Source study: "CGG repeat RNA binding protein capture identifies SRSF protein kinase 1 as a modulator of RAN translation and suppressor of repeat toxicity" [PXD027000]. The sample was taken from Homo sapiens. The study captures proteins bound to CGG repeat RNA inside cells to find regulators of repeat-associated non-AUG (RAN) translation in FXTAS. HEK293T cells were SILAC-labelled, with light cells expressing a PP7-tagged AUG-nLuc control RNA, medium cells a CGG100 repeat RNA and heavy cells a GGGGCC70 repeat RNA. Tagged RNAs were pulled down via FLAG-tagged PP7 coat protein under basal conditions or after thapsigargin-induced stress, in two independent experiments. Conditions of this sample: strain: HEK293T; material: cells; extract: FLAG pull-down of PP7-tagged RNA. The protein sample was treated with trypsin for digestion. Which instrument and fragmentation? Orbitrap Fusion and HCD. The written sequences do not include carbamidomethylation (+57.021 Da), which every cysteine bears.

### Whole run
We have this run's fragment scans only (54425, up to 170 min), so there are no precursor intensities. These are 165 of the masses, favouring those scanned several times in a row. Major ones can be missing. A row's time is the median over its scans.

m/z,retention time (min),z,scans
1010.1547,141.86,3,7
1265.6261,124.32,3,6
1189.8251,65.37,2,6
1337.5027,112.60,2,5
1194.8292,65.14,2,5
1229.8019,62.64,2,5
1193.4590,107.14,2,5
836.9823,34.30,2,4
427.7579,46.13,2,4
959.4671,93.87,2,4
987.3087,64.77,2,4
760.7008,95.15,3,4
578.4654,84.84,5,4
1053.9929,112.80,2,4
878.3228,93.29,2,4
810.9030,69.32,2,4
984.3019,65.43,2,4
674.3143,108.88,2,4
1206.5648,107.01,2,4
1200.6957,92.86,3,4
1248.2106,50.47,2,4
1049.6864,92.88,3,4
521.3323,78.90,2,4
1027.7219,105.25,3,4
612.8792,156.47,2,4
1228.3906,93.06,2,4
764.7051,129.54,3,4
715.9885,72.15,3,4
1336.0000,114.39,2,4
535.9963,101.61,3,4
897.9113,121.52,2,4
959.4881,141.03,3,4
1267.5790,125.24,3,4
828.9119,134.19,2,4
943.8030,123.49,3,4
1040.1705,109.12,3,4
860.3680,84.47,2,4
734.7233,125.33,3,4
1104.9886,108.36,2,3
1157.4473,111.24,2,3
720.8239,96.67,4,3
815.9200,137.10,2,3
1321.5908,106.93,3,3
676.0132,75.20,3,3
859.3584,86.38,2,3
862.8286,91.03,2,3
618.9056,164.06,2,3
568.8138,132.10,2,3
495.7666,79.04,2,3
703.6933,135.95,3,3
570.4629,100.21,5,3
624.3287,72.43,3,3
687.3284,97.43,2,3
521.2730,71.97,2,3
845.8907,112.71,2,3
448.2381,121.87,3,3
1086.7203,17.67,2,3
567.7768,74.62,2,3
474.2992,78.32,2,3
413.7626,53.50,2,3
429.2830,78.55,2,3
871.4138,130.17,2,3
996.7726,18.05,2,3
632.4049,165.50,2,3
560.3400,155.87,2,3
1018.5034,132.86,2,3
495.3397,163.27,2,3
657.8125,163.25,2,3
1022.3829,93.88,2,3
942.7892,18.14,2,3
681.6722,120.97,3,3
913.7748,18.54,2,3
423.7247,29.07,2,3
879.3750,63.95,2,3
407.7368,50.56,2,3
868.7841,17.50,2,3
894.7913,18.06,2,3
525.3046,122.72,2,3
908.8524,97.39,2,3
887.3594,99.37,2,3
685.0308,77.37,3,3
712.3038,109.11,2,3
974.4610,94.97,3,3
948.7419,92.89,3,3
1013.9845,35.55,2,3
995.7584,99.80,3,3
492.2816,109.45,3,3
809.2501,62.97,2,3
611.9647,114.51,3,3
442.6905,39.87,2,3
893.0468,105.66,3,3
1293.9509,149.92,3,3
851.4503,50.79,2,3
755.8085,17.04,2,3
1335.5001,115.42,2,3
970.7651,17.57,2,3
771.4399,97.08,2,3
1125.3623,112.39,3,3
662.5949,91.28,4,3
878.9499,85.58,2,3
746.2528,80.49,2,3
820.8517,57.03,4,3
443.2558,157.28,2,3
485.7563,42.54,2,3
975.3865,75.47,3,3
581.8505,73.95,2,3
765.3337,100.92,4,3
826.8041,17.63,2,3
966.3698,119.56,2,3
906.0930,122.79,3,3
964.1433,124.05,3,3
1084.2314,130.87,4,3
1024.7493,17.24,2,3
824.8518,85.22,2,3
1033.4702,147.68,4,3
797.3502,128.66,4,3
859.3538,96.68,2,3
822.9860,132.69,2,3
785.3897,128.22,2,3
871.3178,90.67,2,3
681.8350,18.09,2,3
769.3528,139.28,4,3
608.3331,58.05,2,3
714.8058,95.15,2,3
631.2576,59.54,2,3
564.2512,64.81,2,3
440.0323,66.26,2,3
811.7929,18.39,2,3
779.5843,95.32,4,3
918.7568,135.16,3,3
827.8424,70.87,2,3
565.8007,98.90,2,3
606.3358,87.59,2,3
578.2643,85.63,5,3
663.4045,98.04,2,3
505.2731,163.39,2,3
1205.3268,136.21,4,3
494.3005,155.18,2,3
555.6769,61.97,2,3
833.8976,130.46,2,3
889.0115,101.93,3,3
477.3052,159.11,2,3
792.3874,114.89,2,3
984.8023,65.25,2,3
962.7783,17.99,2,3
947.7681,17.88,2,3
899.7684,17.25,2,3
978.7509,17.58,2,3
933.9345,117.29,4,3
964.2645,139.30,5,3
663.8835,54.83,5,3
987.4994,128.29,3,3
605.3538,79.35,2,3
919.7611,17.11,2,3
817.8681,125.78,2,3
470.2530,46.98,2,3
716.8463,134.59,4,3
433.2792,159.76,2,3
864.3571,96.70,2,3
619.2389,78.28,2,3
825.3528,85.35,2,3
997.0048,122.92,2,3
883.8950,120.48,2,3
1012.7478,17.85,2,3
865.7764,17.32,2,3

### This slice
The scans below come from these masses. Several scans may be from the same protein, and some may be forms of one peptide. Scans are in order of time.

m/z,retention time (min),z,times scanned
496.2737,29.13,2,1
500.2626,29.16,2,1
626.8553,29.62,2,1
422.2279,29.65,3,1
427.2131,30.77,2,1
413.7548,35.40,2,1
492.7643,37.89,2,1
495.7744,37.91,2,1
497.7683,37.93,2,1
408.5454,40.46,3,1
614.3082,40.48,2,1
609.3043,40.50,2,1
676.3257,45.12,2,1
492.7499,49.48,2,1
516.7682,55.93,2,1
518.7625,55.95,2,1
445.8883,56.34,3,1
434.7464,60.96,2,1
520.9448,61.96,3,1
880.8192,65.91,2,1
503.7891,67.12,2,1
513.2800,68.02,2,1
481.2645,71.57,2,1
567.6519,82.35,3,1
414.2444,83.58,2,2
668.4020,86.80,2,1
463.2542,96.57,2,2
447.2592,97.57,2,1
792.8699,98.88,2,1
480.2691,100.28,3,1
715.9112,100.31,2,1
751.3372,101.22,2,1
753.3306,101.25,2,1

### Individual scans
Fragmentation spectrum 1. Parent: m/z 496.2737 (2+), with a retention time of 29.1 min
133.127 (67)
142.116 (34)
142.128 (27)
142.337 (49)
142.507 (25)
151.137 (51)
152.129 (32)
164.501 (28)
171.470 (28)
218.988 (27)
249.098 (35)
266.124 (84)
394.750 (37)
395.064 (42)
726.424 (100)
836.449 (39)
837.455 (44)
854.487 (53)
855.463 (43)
Assignments:
- y6, 726.424
- b2, 266.124
- y1-H2O, 133.127
- y7, 854.487
- y1, 151.137
- y7-NH3, 837.455
- b2-NH3, 249.098
Leading candidate: HQK[+4.0251]DEAQK[+4.0251] (confidence 0.75)
Source protein: MAP7 domain-containing protein 3 (MAP7D3, Q8IWC1), if the peptide is right

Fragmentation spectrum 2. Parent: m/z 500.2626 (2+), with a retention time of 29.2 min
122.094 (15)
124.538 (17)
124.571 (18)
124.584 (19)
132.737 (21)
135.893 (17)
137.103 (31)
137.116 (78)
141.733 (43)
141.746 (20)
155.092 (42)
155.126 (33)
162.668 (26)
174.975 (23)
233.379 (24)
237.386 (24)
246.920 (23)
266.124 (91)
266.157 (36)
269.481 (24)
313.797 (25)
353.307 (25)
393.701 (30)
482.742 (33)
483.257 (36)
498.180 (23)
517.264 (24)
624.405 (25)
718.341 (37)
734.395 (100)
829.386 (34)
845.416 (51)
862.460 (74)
Assignments:
- y6, 734.395
- b2, 266.124
- y1-H2O, 137.116
- y7, 862.460
- y4, 483.257
- y2-NH3, 266.157
- y1, 155.126
- b4, 517.264
Leading candidate: HQK[+8.0142]DEAQK[+8.0142] (confidence 0.98)
Source protein: MAP7 domain-containing protein 3 (MAP7D3, Q8IWC1)

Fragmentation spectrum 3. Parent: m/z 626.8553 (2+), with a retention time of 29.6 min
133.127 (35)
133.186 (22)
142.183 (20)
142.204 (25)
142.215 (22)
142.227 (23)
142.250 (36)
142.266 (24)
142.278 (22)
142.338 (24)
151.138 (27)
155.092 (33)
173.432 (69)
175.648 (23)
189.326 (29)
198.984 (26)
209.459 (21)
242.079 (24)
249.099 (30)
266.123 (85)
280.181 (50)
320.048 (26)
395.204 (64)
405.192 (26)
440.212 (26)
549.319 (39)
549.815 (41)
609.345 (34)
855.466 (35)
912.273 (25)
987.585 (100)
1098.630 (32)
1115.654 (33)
Compared with scan 2, this peptide measures about 253.19 Da heavier. Shared peaks include scan 2's b2. Shifted by that mass: scan 2's y6 to 987.585 (y8 here), y7 to 1115.654 (y9 here).
Assignments:
- y8, 987.585
- b2, 266.123
- y2, 280.181
- y9-NH3²⁺, 549.815
- y9-H2O²⁺, 549.319
- y7, 855.466
- y1-H2O, 133.127
- y9, 1115.654
- b2-NH3, 249.099
- y1, 151.138
Leading candidate: HQK[+4.0251]DEAQK[+4.0251]EK[+4.0251] (confidence 0.99)
Source protein: MAP7 domain-containing protein 3 (MAP7D3, Q8IWC1)

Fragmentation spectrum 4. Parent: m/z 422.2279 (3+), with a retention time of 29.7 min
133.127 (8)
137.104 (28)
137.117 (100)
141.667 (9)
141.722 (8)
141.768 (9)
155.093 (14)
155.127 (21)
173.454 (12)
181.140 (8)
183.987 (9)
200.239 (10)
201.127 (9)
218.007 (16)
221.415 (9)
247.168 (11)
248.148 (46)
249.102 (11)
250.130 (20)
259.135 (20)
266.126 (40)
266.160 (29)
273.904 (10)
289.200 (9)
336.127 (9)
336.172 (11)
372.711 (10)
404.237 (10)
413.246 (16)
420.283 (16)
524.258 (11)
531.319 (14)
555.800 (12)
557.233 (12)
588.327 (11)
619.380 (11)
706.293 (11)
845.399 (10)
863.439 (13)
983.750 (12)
Assignments:
- y1-H2O, 137.117
- b2, 266.126
- y2-H2O, 266.160
- y1, 155.127
- b4-H2O²⁺, 250.130
- b4²⁺, 259.135
- y3, 420.283
- y4-NH3, 531.319
- y7, 863.439
- y9-NH3²⁺, 555.800
- y5, 619.380
- b2-NH3, 249.102
- b7, 845.399
Leading candidate: HQK[+8.0142]DEAQK[+8.0142]EK[+8.0142] (confidence 0.99)
Source protein: MAP7 domain-containing protein 3 (MAP7D3, Q8IWC1)

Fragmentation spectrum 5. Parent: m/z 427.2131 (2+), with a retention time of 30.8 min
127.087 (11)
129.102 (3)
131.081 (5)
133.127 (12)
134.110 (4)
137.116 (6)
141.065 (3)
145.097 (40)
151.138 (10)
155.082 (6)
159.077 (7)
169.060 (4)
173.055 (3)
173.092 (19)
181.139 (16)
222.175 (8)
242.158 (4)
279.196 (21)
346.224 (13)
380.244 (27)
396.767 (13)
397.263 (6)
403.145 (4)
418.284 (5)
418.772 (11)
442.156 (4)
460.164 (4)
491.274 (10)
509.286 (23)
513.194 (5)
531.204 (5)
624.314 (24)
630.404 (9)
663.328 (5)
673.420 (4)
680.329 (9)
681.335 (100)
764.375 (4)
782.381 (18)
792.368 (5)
Assignments:
- y7, 681.335
- a2, 145.097
- y4, 380.244
- y6, 624.314
- y5, 509.286
- y3, 279.196
- b2, 173.092
- y8, 782.381
- y1-H2O, 133.127
- y5-H2O, 491.274
- y1, 151.138
- y2, 222.175
- internal TG, 159.077
- b2-H2O, 155.082
- y7-H2O, 663.328
- internal TG-CO, 131.081
- internal TGDE, 403.145
- y1-NH3, 134.110
- y8-H2O, 764.375
- internal TG-H2O, 141.065
- internal GD, 173.055
Leading candidate: ATGDETGAK[+4.0251] (confidence 0.99)
Source protein: Small ribosomal subunit protein eS1 (RPS3A, P61247)

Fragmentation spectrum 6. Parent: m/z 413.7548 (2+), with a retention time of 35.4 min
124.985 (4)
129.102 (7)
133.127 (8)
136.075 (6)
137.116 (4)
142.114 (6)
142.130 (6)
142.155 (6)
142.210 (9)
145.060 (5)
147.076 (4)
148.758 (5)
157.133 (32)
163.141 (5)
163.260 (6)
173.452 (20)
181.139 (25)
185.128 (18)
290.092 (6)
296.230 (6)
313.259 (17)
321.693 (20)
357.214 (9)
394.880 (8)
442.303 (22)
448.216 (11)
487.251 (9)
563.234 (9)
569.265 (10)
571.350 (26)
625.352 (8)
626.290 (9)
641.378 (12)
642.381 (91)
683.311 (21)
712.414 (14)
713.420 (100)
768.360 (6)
Assignments:
- y6, 713.420
- y5, 642.381
- a2, 157.133
- y4, 571.350
- y1, 181.139
- y3, 442.303
- y5²⁺, 321.693
- b2, 185.128
- y2, 313.259
- y6²⁺, 357.214
- y5-NH3, 625.352
- y2-NH3, 296.230
Leading candidate: IAAEEK[+4.0251]R[+6.0201] (confidence 0.99)
Source protein: MAP7 domain-containing protein 3 (MAP7D3, Q8IWC1)

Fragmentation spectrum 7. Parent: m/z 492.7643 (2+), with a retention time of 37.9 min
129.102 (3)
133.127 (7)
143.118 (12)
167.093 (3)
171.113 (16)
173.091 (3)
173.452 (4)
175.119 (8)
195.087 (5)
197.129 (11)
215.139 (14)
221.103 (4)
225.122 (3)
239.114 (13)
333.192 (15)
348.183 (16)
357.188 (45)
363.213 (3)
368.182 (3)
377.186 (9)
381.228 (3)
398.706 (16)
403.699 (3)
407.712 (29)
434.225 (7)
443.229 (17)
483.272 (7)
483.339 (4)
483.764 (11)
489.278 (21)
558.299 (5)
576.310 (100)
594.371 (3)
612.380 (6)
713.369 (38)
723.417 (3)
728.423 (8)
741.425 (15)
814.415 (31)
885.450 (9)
Assignments:
- y5, 576.310
- y6²⁺, 357.188
- y6, 713.369
- y7, 814.415
- y7²⁺, 407.712
- y4, 489.278
- y8²⁺, 443.229
- y7-H2O²⁺, 398.706
- b2, 171.113
- y6-H2O²⁺, 348.183
- internal TH, 239.114
- a2, 143.118
- precursor-H2O²⁺, 483.764
- y8, 885.450
- y1, 175.119
- y8-H2O²⁺, 434.225
- y5-H2O, 558.299
- internal TH-H2O, 221.103
- internal AT, 173.091
Leading candidate: VATHSSNIR (confidence 0.99)
Source protein: MAP7 domain-containing protein 3 (MAP7D3, Q8IWC1)

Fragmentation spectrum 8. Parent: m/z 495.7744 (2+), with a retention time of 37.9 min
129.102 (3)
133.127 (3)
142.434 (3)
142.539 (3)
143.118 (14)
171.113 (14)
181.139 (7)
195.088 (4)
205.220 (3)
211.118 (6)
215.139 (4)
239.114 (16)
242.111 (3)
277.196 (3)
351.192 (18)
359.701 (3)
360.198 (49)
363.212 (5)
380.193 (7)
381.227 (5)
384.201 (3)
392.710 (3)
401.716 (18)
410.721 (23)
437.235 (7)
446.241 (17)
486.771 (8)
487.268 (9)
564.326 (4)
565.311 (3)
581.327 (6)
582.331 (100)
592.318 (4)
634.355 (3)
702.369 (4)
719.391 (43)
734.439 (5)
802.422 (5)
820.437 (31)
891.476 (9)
Against scan 7, the neutral mass is about 6.02 Da heavier. The peaks in common include that scan's b2. Moved by the same mass, divided by the ion's charge: that scan's y1 to 181.139, y5 to 582.331, y6 to 719.391, y6²⁺ to 360.198, y7 to 820.437.
Assignments:
- y5, 582.331
- y6²⁺, 360.198
- y6, 719.391
- y7, 820.437
- y7²⁺, 410.721
- y6-H2O²⁺, 351.192
- y7-H2O²⁺, 401.716
- y8²⁺, 446.241
- internal TH, 239.114
- a2, 143.118
- b2, 171.113
- y8, 891.476
- precursor-H2O²⁺+i, 487.268
- precursor-H2O²⁺, 486.771
- y8-H2O²⁺, 437.235
- y1, 181.139
- internal TH-CO, 211.118
- y7-H2O, 802.422
- y5-H2O, 564.326
- y6-NH3, 702.369
- y2-NH3, 277.196
Leading candidate: VATHSSNIR[+6.0201] (confidence 0.99)
Source protein: MAP7 domain-containing protein 3 (MAP7D3, Q8IWC1)

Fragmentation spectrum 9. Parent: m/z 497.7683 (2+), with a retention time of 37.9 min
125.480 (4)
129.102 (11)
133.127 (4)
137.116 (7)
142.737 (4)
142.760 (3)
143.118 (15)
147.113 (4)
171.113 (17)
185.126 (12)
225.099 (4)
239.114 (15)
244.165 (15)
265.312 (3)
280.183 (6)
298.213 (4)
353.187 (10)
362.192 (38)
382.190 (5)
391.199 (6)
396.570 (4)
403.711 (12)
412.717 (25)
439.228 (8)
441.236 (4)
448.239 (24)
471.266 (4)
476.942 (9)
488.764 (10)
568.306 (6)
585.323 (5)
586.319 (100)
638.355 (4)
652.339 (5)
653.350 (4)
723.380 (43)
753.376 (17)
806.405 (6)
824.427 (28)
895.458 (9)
Relative to scan 7, the neutral mass is about 10.01 Da heavier. Recurring here: scan 7's b2. Moved by the same mass, divided by the ion's charge: that scan's y1 to 185.126, y5 to 586.319, y6 to 723.380, y6²⁺ to 362.192, y7 to 824.427.
Assignments:
- y5, 586.319
- y6, 723.380
- y6²⁺, 362.192
- y7, 824.427
- y7²⁺, 412.717
- y8²⁺, 448.239
- b2, 171.113
- a2, 143.118
- internal TH, 239.114
- a3, 244.165
- y1, 185.126
- y7-H2O²⁺, 403.711
- y6-H2O²⁺, 353.187
- precursor-H2O²⁺, 488.764
- y8, 895.458
- y8-H2O²⁺, 439.228
- y7-H2O, 806.405
- y5-H2O, 568.306
- internal HS, 225.099
- y2, 298.213
Leading candidate: VATHSSNIR[+10.0083] (confidence 0.99)
Source protein: MAP7 domain-containing protein 3 (MAP7D3, Q8IWC1)

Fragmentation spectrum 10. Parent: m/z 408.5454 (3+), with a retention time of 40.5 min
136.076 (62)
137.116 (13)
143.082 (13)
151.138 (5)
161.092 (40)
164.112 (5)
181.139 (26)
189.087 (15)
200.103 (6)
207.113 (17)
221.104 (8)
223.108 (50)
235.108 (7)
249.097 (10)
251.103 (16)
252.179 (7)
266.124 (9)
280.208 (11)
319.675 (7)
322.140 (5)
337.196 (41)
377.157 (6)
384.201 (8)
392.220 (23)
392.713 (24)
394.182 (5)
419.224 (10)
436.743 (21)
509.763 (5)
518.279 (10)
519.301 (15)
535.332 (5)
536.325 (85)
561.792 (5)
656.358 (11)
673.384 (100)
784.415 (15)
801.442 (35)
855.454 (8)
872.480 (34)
Assignments:
- y5, 673.384
- y4, 536.325
- immonium Y, 136.076
- internal SY-CO, 223.108
- y5²⁺, 337.196
- a2, 161.092
- y6, 801.442
- y7, 872.480
- y1, 181.139
- y6-NH3²⁺, 392.713
- y7²⁺, 436.743
- internal YA-CO, 207.113
- internal SY, 251.103
- y6-NH3, 784.415
- b2, 189.087
- y4-NH3, 519.301
- y5-NH3, 656.358
- y2, 280.208
- y8²⁺, 518.279
- internal QH, 266.124
- y7-NH3, 855.454
- internal YA, 235.108
- internal AQ, 200.103
- y9²⁺, 561.792
- internal SYA, 322.140
- internal QHQ, 394.182
- y8-NH3²⁺, 509.763
- y1-NH3, 164.112
Leading candidate: TSYAQHQQVR[+6.0201] (confidence 0.99)
Source protein: Small ribosomal subunit protein eS1 (RPS3A, P61247)

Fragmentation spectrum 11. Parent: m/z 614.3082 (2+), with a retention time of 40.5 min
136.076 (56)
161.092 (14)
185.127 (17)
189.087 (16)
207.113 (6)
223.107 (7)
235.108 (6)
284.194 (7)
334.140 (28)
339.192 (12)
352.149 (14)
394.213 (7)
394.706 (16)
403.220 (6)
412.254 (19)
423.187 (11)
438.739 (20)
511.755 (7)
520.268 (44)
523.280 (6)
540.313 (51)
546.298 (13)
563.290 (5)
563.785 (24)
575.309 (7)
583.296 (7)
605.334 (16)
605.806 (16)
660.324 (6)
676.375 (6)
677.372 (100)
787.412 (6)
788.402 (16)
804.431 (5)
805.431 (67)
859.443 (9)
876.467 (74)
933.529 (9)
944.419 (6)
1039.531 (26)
Relative to scan 10, this peptide measures about 3.99 Da heavier. The peaks in common include scan 10's b2. Moved by the same mass, divided by the ion's charge: that scan's y1 to 185.127, y2 to 284.194, y4 to 540.313, y5 to 677.372, y5²⁺ to 339.192.
Assignments:
- y5, 677.372
- y7, 876.467
- y6, 805.431
- immonium Y, 136.076
- y4, 540.313
- y8²⁺, 520.268
- b3-H2O, 334.140
- y8, 1039.531
- y9²⁺, 563.785
- y7²⁺, 438.739
- y3, 412.254
- y1, 185.127
- y6-NH3, 788.402
- y6-NH3²⁺, 394.706
- b2, 189.087
- a2, 161.092
- b3, 352.149
- y5²⁺, 339.192
- b4, 423.187
- y7-NH3, 859.443
- y2, 284.194
- y8-NH3²⁺, 511.755
- internal YA-CO, 207.113
- y6²⁺, 403.220
- internal YA, 235.108
- b8, 944.419
Leading candidate: TSYAQHQQVR[+10.0083] (confidence 0.99)
Source protein: Small ribosomal subunit protein eS1 (RPS3A, P61247)

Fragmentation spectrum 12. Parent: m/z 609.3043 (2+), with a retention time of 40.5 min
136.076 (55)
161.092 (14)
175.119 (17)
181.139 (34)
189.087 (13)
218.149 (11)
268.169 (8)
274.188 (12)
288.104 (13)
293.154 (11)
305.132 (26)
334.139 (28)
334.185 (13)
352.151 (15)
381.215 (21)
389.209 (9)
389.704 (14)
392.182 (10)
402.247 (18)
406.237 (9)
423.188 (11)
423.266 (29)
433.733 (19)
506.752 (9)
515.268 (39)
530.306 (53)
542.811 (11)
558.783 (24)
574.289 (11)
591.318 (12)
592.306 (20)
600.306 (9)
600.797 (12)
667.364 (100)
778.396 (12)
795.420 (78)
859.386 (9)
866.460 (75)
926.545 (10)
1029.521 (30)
Against scan 10, the neutral mass is about 6.02 Da lighter. The peaks in common include that scan's b2. Moved by the same mass, divided by the ion's charge: that scan's y1 to 175.119, y2 to 274.188, y4 to 530.306, y5 to 667.364, y5²⁺ to 334.185.
Assignments:
- y5, 667.364
- y6, 795.420
- y7, 866.460
- immonium Y, 136.076
- y4, 530.306
- y8²⁺, 515.268
- y8, 1029.521
- b3-H2O, 334.139
- y9²⁺, 558.783
- y7²⁺, 433.733
- y3, 402.247
- y1, 175.119
- b3, 352.151
- y6-NH3²⁺, 389.704
- a2, 161.092
- b2, 189.087
- y5²⁺, 334.185
- y2, 274.188
- precursor-NH3²⁺, 600.797
- y6-NH3, 778.396
- b4, 423.188
- precursor-H2O²⁺, 600.306
- y8-NH3²⁺, 506.752
Leading candidate: TSYAQHQQVR (confidence 0.99)
Source protein: Small ribosomal subunit protein eS1 (RPS3A, P61247)

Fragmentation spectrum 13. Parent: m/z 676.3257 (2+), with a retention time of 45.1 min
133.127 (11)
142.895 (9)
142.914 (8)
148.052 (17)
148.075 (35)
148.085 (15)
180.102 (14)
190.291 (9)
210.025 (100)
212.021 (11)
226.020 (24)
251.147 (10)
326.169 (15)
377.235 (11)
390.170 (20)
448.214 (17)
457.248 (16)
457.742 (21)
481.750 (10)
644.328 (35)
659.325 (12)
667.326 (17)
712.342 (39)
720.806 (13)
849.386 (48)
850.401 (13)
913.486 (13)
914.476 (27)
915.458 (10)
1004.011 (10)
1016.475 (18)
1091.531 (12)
Assignments:
- y9, 849.386
- y8, 712.342
- precursor-CH4SO²⁺, 644.328
- b3, 390.170
- precursor-H2O²⁺, 667.326
- b3-CH4SO, 326.169
- y11, 1091.531
- y1-H2O, 133.127
- y10²⁺, 481.750
Leading candidate: LM[+15.9949]ELHGEGSSSGK[+4.0251] (confidence 0.75)
Source protein: Small ribosomal subunit protein eS1 (RPS3A, P61247), if the peptide is right

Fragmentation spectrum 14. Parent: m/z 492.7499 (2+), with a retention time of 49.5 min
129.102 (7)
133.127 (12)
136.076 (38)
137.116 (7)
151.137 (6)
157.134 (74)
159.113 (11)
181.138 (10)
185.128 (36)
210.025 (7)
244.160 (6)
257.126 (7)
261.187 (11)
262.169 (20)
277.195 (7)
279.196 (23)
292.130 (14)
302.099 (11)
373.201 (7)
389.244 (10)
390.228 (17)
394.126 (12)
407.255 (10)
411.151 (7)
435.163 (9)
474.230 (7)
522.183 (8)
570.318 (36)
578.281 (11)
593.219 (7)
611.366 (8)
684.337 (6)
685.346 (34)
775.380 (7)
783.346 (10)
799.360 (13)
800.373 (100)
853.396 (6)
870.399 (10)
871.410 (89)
Assignments:
- y6, 800.373
- y7, 871.410
- a2, 157.134
- immonium Y, 136.076
- y4, 570.318
- b2, 185.128
- y5, 685.346
- y2, 279.196
- y2-NH3, 262.169
- y3-NH3, 390.228
- internal YQ, 292.130
- internal DDY, 394.126
- y1-H2O, 133.127
- y2-H2O, 261.187
- internal ADD, 302.099
- y3, 407.255
- y3-H2O, 389.244
- y6-NH3, 783.346
- internal DDYQ, 522.183
- internal QQ, 257.126
- y1, 151.137
- y7-H2O, 853.396
Leading candidate: LADDYQQK[+4.0251] (confidence 0.99)
Source protein: MAP7 domain-containing protein 3 (MAP7D3, Q8IWC1)

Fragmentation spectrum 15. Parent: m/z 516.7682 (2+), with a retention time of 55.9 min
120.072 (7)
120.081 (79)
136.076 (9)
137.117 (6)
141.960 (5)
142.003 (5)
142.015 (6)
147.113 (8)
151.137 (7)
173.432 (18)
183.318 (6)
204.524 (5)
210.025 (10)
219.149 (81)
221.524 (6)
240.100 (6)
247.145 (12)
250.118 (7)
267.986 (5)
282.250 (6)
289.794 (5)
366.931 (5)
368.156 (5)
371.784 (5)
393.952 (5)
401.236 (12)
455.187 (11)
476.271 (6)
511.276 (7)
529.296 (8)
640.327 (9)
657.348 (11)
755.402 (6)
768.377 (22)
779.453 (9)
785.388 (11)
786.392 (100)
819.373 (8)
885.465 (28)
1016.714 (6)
Assignments:
- y6, 786.392
- a2, 219.149
- immonium F, 120.081
- y7, 885.465
- y6-H2O, 768.377
- y3, 401.236
- b2, 247.145
- y5, 657.348
- y5-NH3, 640.327
- immonium Y, 136.076
- y4, 529.296
- y4-H2O, 511.276
- y1, 151.137
Leading candidate: FVEQQSYK[+4.0251] (confidence 0.99)
Source protein: Protein SCAF11 (SCAF11, Q99590)

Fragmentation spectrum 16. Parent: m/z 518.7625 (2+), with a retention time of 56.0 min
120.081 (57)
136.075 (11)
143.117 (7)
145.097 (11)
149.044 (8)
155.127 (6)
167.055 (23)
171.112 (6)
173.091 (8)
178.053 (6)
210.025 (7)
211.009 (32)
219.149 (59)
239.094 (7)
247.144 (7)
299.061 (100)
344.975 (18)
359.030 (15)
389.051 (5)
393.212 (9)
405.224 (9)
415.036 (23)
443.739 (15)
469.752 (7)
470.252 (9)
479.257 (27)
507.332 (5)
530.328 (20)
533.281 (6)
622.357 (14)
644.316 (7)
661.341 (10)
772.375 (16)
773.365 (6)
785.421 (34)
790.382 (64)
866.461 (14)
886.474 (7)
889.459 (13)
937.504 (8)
Relative to scan 15, this peptide measures about 3.99 Da heavier. The peaks in common include that scan's b2. Shifted by that mass: scan 15's y1 to 155.127, y3 to 405.224, y4 to 533.281, y5 to 661.341, y6 to 790.382.
Assignments:
- y6, 790.382
- a2, 219.149
- immonium F, 120.081
- y6-H2O, 772.375
- y7, 889.459
- immonium Y, 136.075
- y5, 661.341
- y3, 405.224
- b2, 247.144
- y5-NH3, 644.316
- y4, 533.281
- y1, 155.127
- y6-NH3, 773.365
Leading candidate: FVEQQSYK[+8.0142] (confidence 0.99)
Source protein: Protein SCAF11 (SCAF11, Q99590)

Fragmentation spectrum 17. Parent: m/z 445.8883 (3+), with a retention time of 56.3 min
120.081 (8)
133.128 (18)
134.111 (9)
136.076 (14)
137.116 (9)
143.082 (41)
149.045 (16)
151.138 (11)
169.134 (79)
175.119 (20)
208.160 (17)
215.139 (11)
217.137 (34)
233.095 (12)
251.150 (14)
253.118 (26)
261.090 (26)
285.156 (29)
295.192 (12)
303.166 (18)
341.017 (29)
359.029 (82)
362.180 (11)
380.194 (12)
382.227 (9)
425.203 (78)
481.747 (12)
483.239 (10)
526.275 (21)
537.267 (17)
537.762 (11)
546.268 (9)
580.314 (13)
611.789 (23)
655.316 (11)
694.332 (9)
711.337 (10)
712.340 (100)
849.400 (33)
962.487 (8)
Assignments:
- y8, 712.340
- y9²⁺, 425.203
- a2, 217.137
- y9, 849.400
- internal ME, 261.090
- y12²⁺, 611.789
- y6, 526.275
- y1-H2O, 133.128
- y2, 208.160
- y11-H2O²⁺, 537.267
- internal LH, 251.150
- y10²⁺, 481.747
- internal ELH, 380.194
- y3, 295.192
- internal ME-CO, 233.095
- y1, 151.138
- y7, 655.316
- y11²⁺, 546.268
- y4, 382.227
- y1-NH3, 134.111
- y8-H2O, 694.332
- y10, 962.487
Leading candidate: LMELHGEGSSSGK[+4.0251] (confidence 0.99)
Source protein: Small ribosomal subunit protein eS1 (RPS3A, P61247)

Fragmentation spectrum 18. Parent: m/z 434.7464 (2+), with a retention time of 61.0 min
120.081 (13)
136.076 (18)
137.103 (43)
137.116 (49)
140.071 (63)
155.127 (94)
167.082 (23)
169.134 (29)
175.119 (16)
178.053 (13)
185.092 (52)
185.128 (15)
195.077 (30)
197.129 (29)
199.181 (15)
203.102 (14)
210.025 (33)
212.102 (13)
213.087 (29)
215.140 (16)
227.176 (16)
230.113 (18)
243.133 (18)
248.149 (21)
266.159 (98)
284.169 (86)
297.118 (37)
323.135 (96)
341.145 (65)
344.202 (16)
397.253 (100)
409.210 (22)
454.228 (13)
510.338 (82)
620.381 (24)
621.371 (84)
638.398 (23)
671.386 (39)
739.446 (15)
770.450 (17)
Assignments:
- y3, 397.253
- y2-H2O, 266.159
- y1, 155.127
- y2, 284.169
- y5-NH3, 621.371
- y4, 510.338
- b3-H2O, 341.145
- y1-H2O, 137.116
- b2-H2O, 213.087
- y5-H2O, 620.381
- y5, 638.398
- internal LE, 243.133
- internal TQ, 230.113
- internal LL, 227.176
- internal LE-CO, 215.140
- y6, 739.446
- internal LL-CO, 199.181
- a2, 203.102
- b4-H2O, 454.228
- internal TQ-H2O, 212.102
Leading candidate: ETQLLEK[+8.0142] (confidence 0.99)
Source protein: MAP7 domain-containing protein 3 (MAP7D3, Q8IWC1)

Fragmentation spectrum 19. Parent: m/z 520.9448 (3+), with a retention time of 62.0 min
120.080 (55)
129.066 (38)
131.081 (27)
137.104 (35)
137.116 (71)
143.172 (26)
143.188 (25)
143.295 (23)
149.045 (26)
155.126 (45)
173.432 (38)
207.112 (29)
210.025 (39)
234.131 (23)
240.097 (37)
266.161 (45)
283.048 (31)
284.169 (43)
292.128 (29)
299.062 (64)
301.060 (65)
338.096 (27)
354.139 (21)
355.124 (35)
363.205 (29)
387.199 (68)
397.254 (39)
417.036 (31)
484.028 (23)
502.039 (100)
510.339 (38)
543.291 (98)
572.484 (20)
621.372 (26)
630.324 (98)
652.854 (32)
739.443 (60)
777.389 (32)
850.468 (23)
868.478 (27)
Compared with scan 18, the neutral mass is about 692.33 Da heavier. Recurring here: that scan's y1, y2, y3, y4 and y6.
Assignments:
- b11-H2O²⁺, 630.324
- y1-H2O, 137.116
- y6, 739.443
- y1, 155.126
- y2-H2O, 266.161
- y2, 284.169
- y3, 397.254
- y4, 510.339
- b2-NH3, 240.097
- b3-NH3, 355.124
- y11²⁺, 652.854
- y7, 868.478
- y5-NH3, 621.372
- y7-H2O, 850.468
- b3-H2O, 354.139
Leading candidate: QQDANK[+8.0142]ETQLLEK[+8.0142] (confidence 0.99)
Source protein: MAP7 domain-containing protein 3 (MAP7D3, Q8IWC1)

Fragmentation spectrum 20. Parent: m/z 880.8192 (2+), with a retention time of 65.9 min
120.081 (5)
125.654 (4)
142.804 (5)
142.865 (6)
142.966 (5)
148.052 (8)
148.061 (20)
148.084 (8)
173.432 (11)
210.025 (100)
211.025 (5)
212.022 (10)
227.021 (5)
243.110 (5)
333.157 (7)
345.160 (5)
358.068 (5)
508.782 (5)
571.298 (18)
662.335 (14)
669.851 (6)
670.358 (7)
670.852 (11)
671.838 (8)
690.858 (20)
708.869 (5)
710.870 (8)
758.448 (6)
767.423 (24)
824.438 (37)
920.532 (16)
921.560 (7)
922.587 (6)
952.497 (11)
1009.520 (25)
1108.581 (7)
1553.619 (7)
Assignments: -
Leading candidate: no confident match

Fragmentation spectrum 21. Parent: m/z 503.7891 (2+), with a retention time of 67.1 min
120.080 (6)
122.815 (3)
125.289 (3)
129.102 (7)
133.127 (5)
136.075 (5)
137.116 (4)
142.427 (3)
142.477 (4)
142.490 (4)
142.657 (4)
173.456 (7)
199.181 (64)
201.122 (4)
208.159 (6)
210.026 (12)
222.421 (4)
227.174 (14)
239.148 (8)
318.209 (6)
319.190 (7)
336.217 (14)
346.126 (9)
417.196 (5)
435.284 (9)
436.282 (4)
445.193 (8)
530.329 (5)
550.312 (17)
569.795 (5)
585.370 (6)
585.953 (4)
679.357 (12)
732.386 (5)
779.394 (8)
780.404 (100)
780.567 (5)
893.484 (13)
Assignments:
- y7, 780.404
- a2, 199.181
- y5, 550.312
- b2, 227.174
- y3, 336.217
- y8, 893.484
- y6, 679.357
- internal TED, 346.126
- y4, 435.284
- internal TEDV, 445.193
- y3-NH3, 319.190
- y3-H2O, 318.209
- y2, 208.159
- y1-H2O, 133.127
Leading candidate: LITEDVQGK[+4.0251] (confidence 0.99)
Source protein: Small ribosomal subunit protein eS1 (RPS3A, P61247)

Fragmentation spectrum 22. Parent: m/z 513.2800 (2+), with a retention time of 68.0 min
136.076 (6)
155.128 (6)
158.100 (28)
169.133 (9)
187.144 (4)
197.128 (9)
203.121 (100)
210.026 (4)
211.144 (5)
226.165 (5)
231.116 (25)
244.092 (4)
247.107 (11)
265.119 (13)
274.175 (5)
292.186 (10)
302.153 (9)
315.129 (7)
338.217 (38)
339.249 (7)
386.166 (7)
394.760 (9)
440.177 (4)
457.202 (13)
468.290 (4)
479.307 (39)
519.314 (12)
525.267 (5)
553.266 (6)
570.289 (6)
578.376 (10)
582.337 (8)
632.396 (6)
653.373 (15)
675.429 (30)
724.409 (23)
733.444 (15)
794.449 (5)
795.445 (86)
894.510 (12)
Assignments:
- a2, 203.121
- y8, 795.445
- b2, 231.116
- y7, 724.409
- y6, 653.373
- y9, 894.510
- b3, 302.153
- y5, 582.337
- y3, 339.249
- internal ANE, 315.129
- internal AANE, 386.166
- y1, 155.128
- y2, 226.165
- internal NE, 244.092
- y4, 468.290
Leading candidate: MVAAANEIAK[+8.0142] (confidence 0.99)
Source protein: MAP7 domain-containing protein 3 (MAP7D3, Q8IWC1)

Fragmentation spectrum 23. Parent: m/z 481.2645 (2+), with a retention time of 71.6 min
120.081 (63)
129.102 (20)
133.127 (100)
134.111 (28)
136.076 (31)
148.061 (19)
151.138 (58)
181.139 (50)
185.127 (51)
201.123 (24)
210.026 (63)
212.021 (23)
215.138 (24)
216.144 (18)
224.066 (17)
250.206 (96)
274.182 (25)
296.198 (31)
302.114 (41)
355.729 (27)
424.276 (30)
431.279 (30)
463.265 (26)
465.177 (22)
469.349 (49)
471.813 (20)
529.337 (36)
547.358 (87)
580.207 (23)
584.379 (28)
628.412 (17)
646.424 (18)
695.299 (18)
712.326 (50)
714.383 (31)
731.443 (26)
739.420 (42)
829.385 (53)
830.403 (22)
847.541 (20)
Assignments:
- y1-H2O, 133.127
- y2, 250.206
- y1, 151.138
- b5, 712.326
- immonium Y, 136.076
- y5, 714.383
- y1-NH3, 134.111
- internal DWYD, 580.207
- internal DWY, 465.177
- b5-NH3, 695.299
Leading candidate: K[+4.0251]DWYDVK[+4.0251] (confidence 0.98)
Source protein: Small ribosomal subunit protein eS1 (RPS3A, P61247)

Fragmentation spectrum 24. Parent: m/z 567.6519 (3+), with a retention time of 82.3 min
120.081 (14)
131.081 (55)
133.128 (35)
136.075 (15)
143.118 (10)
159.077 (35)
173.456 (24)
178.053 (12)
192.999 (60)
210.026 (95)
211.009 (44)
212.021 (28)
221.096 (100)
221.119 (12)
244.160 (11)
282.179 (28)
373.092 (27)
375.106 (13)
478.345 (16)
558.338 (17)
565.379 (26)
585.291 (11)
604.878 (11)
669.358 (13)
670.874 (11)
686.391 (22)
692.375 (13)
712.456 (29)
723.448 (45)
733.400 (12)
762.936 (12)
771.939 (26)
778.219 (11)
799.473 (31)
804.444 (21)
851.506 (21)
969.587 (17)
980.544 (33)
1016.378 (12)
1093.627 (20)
Assignments:
- a2, 131.081
- y7, 723.448
- b2, 159.077
- y9, 980.544
- y14²⁺, 771.939
- y5, 565.379
- y8, 851.506
- y10, 1093.627
- y4, 478.345
- y14-H2O²⁺, 762.936
Leading candidate: SASTEK[+4.0251]LEQGTSALIR[+6.0201] (confidence 0.90)
Source protein: MAP7 domain-containing protein 3 (MAP7D3, Q8IWC1)

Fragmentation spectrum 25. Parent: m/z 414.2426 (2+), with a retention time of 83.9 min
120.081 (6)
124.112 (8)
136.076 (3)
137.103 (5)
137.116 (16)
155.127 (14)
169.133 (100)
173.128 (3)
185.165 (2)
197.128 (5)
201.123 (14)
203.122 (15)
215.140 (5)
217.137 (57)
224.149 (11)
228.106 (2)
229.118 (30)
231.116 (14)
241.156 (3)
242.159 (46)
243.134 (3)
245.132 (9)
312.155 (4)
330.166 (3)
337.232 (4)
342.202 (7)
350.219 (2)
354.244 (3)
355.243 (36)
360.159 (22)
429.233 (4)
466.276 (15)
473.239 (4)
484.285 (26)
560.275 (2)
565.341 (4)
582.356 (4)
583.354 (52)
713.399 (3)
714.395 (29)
Assignments:
- a2, 217.137
- y5, 583.354
- y2, 242.159
- y3, 355.243
- internal DL, 229.118
- y6, 714.395
- b3, 360.159
- y1-H2O, 137.116
- internal LS, 201.123
- y1, 155.127
- y2-H2O, 224.149
- b2, 245.132
- internal DLL, 342.202
- internal DLLS, 429.233
- y3-H2O, 337.232
- y5-H2O, 565.341
- b4, 473.239
- internal LS-CO, 173.128
Leading candidate: LMDLLSK[+8.0142] (confidence 0.50); alternatively IMDLLSK[+8.0142] (confidence 0.50)
The sequence fits with Ile and with Leu.
Source protein: Chondroitin sulfate synthase 2 (CHPF, Q8IZ52) (or a close relative)

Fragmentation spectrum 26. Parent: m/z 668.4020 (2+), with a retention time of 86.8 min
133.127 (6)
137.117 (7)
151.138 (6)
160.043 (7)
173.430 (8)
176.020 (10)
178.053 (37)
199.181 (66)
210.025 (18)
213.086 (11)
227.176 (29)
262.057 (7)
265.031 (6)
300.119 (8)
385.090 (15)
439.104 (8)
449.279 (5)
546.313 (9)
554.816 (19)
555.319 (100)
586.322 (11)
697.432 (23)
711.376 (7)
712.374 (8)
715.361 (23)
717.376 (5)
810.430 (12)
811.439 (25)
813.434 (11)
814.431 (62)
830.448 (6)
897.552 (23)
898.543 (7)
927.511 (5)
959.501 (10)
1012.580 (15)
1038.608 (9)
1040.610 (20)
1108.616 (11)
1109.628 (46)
Assignments:
- y10²⁺, 555.319
- a2, 199.181
- y10, 1109.628
- b2, 227.176
- y6, 697.432
- y8, 897.552
- y9, 1012.580
- internal PD, 213.086
- b10-H2O, 1038.608
- y10-H2O²⁺, 546.313
- internal PDS, 300.119
- y1-H2O, 133.127
- y1, 151.138
- y8²⁺, 449.279
Leading candidate: LIPDSIGK[+4.0251]DIEK[+4.0251] (confidence 0.80)
Source protein: Small ribosomal subunit protein eS1 (RPS3A, P61247), if the peptide is right

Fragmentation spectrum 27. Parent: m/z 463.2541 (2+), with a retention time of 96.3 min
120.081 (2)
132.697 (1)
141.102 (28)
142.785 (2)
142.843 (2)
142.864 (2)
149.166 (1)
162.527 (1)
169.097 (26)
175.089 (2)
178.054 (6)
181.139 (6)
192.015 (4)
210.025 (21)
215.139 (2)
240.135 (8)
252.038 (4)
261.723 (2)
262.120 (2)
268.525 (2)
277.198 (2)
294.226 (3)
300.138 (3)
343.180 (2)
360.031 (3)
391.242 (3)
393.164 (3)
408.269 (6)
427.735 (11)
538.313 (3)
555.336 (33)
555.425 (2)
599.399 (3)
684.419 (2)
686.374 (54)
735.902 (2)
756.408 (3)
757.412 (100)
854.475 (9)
Assignments:
- y6, 757.412
- y5, 686.374
- y4, 555.336
- a2, 141.102
- b2, 169.097
- y7²⁺, 427.735
- y7, 854.475
- b3, 240.135
- y3, 408.269
- y1, 181.139
- internal PAM, 300.138
- y4-NH3, 538.313
- y3-NH3, 391.242
- y2, 294.226
- y2-NH3, 277.198
- immonium F, 120.081
- internal FN, 262.120
Leading candidate: APAMFNIR[+6.0201] (confidence 0.99)
Source protein: Small ribosomal subunit protein eS1 (RPS3A, P61247)

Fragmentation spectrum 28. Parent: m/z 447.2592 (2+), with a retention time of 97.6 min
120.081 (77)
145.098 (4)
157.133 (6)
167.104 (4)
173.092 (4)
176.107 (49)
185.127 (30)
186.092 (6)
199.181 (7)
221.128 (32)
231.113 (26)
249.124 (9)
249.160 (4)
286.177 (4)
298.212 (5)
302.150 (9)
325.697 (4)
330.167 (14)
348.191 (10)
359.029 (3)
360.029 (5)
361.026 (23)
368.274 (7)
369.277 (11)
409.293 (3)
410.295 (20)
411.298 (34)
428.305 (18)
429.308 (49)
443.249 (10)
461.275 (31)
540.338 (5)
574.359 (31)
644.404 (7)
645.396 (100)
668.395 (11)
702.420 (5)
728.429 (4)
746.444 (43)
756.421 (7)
Assignments:
- y5, 645.396
- immonium F, 120.081
- y6, 746.444
- a2, 221.128
- y4, 574.359
- y3, 461.275
- y1, 185.127
- b2-H2O, 231.113
- y2, 348.191
- b3-H2O, 302.150
- b2, 249.124
- internal AIL, 298.212
- y6-H2O, 728.429
- internal TAI, 286.177
- internal TA, 173.092
- internal TA-CO, 145.098
Leading candidate: FTAILYR[+10.0083] (confidence 0.99)
Source protein: MAP7 domain-containing protein 3 (MAP7D3, Q8IWC1)

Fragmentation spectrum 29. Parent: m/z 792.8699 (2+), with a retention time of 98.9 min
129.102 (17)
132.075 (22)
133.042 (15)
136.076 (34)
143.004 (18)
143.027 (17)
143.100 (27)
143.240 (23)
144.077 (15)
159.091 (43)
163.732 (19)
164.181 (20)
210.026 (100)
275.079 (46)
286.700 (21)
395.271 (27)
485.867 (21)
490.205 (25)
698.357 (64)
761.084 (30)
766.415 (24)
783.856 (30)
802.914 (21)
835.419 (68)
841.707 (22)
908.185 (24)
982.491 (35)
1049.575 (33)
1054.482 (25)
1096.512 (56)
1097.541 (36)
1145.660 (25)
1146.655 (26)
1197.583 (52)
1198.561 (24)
Assignments:
- y7, 835.419
- y6, 698.357
- y9, 1096.512
- y10, 1197.583
- b2, 275.079
- y8, 982.491
- precursor-H2O²⁺, 783.856
- y3, 395.271
- immonium C(cam), 133.042
Leading candidate: NCLTNFHGMDLTR[+6.0201] (confidence 0.99)
Source protein: Small ribosomal subunit protein eS1 (RPS3A, P61247)

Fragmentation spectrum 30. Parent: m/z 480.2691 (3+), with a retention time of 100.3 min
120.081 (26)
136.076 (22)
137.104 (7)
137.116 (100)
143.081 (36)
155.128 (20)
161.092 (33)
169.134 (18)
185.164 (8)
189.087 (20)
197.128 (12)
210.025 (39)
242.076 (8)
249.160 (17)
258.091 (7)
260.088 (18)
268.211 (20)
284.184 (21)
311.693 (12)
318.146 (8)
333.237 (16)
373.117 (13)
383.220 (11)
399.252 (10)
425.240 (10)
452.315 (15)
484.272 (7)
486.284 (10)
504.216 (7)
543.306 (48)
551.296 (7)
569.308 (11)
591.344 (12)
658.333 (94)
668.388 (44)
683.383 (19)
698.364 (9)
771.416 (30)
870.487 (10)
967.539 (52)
Assignments:
- y1-H2O, 137.116
- y6, 658.333
- y9, 967.539
- y5, 543.306
- b6, 668.388
- a2, 161.092
- y7, 771.416
- immonium F, 120.081
- internal FK[+8.0142], 284.184
- y1, 155.128
- b2, 189.087
- y2, 268.211
- internal PV-CO, 169.134
- internal DGS, 260.088
- internal K[+8.0142]PV, 333.237
- internal PV, 197.128
- y3, 399.252
- internal PVID, 425.240
- y8, 870.487
- y4, 486.284
- b3-H2O, 318.146
- internal DGS-H2O, 242.076
- y9²⁺, 484.272
Leading candidate: STFK[+8.0142]PVIDGSMLK[+8.0142] (confidence 0.99)
Source protein: MAP7 domain-containing protein 3 (MAP7D3, Q8IWC1)

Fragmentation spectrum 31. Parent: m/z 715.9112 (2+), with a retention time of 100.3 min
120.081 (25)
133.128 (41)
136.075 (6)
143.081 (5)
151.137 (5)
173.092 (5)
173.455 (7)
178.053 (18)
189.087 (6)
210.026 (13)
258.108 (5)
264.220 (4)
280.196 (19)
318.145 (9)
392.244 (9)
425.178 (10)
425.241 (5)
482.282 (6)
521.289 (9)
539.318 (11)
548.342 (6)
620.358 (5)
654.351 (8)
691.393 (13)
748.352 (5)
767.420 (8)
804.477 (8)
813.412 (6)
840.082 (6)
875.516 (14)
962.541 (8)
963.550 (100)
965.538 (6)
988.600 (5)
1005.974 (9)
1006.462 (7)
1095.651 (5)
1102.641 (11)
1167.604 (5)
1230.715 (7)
Assignments:
- y9, 963.550
- y1-H2O, 133.128
- immonium F, 120.081
- internal FK[+4.0251], 280.196
- y5, 539.318
- b3-H2O, 318.145
- y7, 767.420
- y6, 654.351
- b2, 189.087
- y10²⁺, 548.342
- y9²⁺, 482.282
- y10, 1095.651
- y1, 151.137
- b11, 1167.604
- y8-NH3²⁺, 425.241
- y2, 264.220
Leading candidate: STFK[+4.0251]PVIDGSMLK[+4.0251] (confidence 0.99)
Source protein: MAP7 domain-containing protein 3 (MAP7D3, Q8IWC1)

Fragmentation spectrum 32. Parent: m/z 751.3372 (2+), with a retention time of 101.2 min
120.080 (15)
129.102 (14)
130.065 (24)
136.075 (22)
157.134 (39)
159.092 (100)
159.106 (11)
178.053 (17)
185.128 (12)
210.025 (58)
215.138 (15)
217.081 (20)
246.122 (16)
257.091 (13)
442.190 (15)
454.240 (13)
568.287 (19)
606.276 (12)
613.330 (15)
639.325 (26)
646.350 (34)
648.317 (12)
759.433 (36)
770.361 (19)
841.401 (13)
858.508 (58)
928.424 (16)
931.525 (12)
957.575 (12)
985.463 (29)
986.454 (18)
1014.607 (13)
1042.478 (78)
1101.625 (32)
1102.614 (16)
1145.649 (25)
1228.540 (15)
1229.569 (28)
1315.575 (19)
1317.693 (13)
Assignments:
- immonium W, 159.092
- y11, 1042.478
- y10, 985.463
- y6, 639.325
- y13, 1315.575
- y7, 770.361
- y5, 568.287
- y9, 928.424
- a2, 246.122
- b3-H2O, 442.190
- y12, 1228.540
- y8, 841.401
- y4, 454.240
- y12-NH3²⁺, 606.276
Leading candidate: WSWGGSAMANSESK[+4.0251] (confidence 0.99)
Source protein: MAP7 domain-containing protein 3 (MAP7D3, Q8IWC1)

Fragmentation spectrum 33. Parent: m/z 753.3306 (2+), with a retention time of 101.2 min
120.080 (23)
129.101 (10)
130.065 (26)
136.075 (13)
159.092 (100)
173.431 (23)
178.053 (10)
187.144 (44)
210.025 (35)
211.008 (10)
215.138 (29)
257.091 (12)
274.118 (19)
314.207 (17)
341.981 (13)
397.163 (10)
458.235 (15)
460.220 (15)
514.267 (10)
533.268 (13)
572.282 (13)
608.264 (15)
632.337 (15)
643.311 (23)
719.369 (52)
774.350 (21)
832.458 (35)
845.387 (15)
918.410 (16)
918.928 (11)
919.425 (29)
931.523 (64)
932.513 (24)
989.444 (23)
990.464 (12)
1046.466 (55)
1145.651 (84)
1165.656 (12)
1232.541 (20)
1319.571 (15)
Against scan 32, this peptide measures about 3.99 Da heavier. Moved by the same mass: that scan's y4 to 458.235, y5 to 572.282, y6 to 643.311, y7 to 774.350, y8 to 845.387.
Assignments:
- immonium W, 159.092
- y11, 1046.466
- y6, 643.311
- y10, 989.444
- y7, 774.350
- y12, 1232.541
- b2, 274.118
- y13, 1319.571
- y12-NH3²⁺, 608.264
- y8, 845.387
- y4, 458.235
- y5, 572.282
Leading candidate: WSWGGSAMANSESK[+8.0142] (confidence 0.99)
Source protein: MAP7 domain-containing protein 3 (MAP7D3, Q8IWC1)

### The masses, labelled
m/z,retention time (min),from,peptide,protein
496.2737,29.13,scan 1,HQK[+4.0251]DEAQK[+4.0251] (uncertain),"MAP7D3, if the peptide is right"
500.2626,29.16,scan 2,HQK[+8.0142]DEAQK[+8.0142],MAP7D3
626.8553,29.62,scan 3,HQK[+4.0251]DEAQK[+4.0251]EK[+4.0251],MAP7D3
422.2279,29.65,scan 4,HQK[+8.0142]DEAQK[+8.0142]EK[+8.0142],MAP7D3
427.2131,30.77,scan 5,ATGDETGAK[+4.0251],RPS3A
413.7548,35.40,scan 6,IAAEEK[+4.0251]R[+6.0201],MAP7D3
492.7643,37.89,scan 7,VATHSSNIR,MAP7D3
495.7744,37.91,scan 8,VATHSSNIR[+6.0201],MAP7D3
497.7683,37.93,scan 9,VATHSSNIR[+10.0083],MAP7D3
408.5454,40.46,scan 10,TSYAQHQQVR[+6.0201],RPS3A
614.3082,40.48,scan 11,TSYAQHQQVR[+10.0083],RPS3A
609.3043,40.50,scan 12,TSYAQHQQVR,RPS3A
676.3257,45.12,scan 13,LM[+15.9949]ELHGEGSSSGK[+4.0251] (uncertain),"RPS3A, if the peptide is right"
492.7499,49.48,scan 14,LADDYQQK[+4.0251],MAP7D3
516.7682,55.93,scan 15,FVEQQSYK[+4.0251],SCAF11
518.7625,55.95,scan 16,FVEQQSYK[+8.0142],SCAF11
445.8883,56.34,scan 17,LMELHGEGSSSGK[+4.0251],RPS3A
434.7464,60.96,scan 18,ETQLLEK[+8.0142],MAP7D3
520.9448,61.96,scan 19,QQDANK[+8.0142]ETQLLEK[+8.0142],MAP7D3
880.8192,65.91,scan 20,not assigned,-
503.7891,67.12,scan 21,LITEDVQGK[+4.0251],RPS3A
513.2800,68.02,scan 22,MVAAANEIAK[+8.0142],MAP7D3
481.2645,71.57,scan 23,K[+4.0251]DWYDVK[+4.0251],RPS3A
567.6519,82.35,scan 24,SASTEK[+4.0251]LEQGTSALIR[+6.0201],MAP7D3
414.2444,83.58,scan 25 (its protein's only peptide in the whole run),LMDLLSK[+8.0142] (I or L uncertain),CHPF (or a close relative) (rests on one peptide)
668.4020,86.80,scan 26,LIPDSIGK[+4.0251]DIEK[+4.0251] (uncertain),"RPS3A, if the peptide is right"
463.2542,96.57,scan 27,APAMFNIR[+6.0201],RPS3A
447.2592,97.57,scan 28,FTAILYR[+10.0083],MAP7D3
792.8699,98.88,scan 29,NCLTNFHGMDLTR[+6.0201],RPS3A
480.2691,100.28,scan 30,STFK[+8.0142]PVIDGSMLK[+8.0142],MAP7D3
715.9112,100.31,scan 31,STFK[+4.0251]PVIDGSMLK[+4.0251],MAP7D3
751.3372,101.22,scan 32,WSWGGSAMANSESK[+4.0251],MAP7D3
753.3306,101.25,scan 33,WSWGGSAMANSESK[+8.0142],MAP7D3

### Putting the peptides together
- Scans 2, 3, 4, 6, 7, 8, 9, 14, 18, 19, 22, 24, 28, 30, 31, 32 and 33: 12 peptides of MAP7 domain-containing protein 3 (MAP7D3, Q8IWC1). These scans cover residues 23-32, 43-64, 82-94, 125-148, 155-162, 164-177 and 183-198 of its 876 residues. Scan 1 may belong here too.
- Scans 5, 10, 11, 12, 17, 21, 23, 27 and 29: 7 peptides of Small ribosomal subunit protein eS1 (RPS3A, P61247). These scans cover residues 28-42, 86-107, 153-162 and 228-249 of its 264 residues. Scans 13 and 26 may belong here too.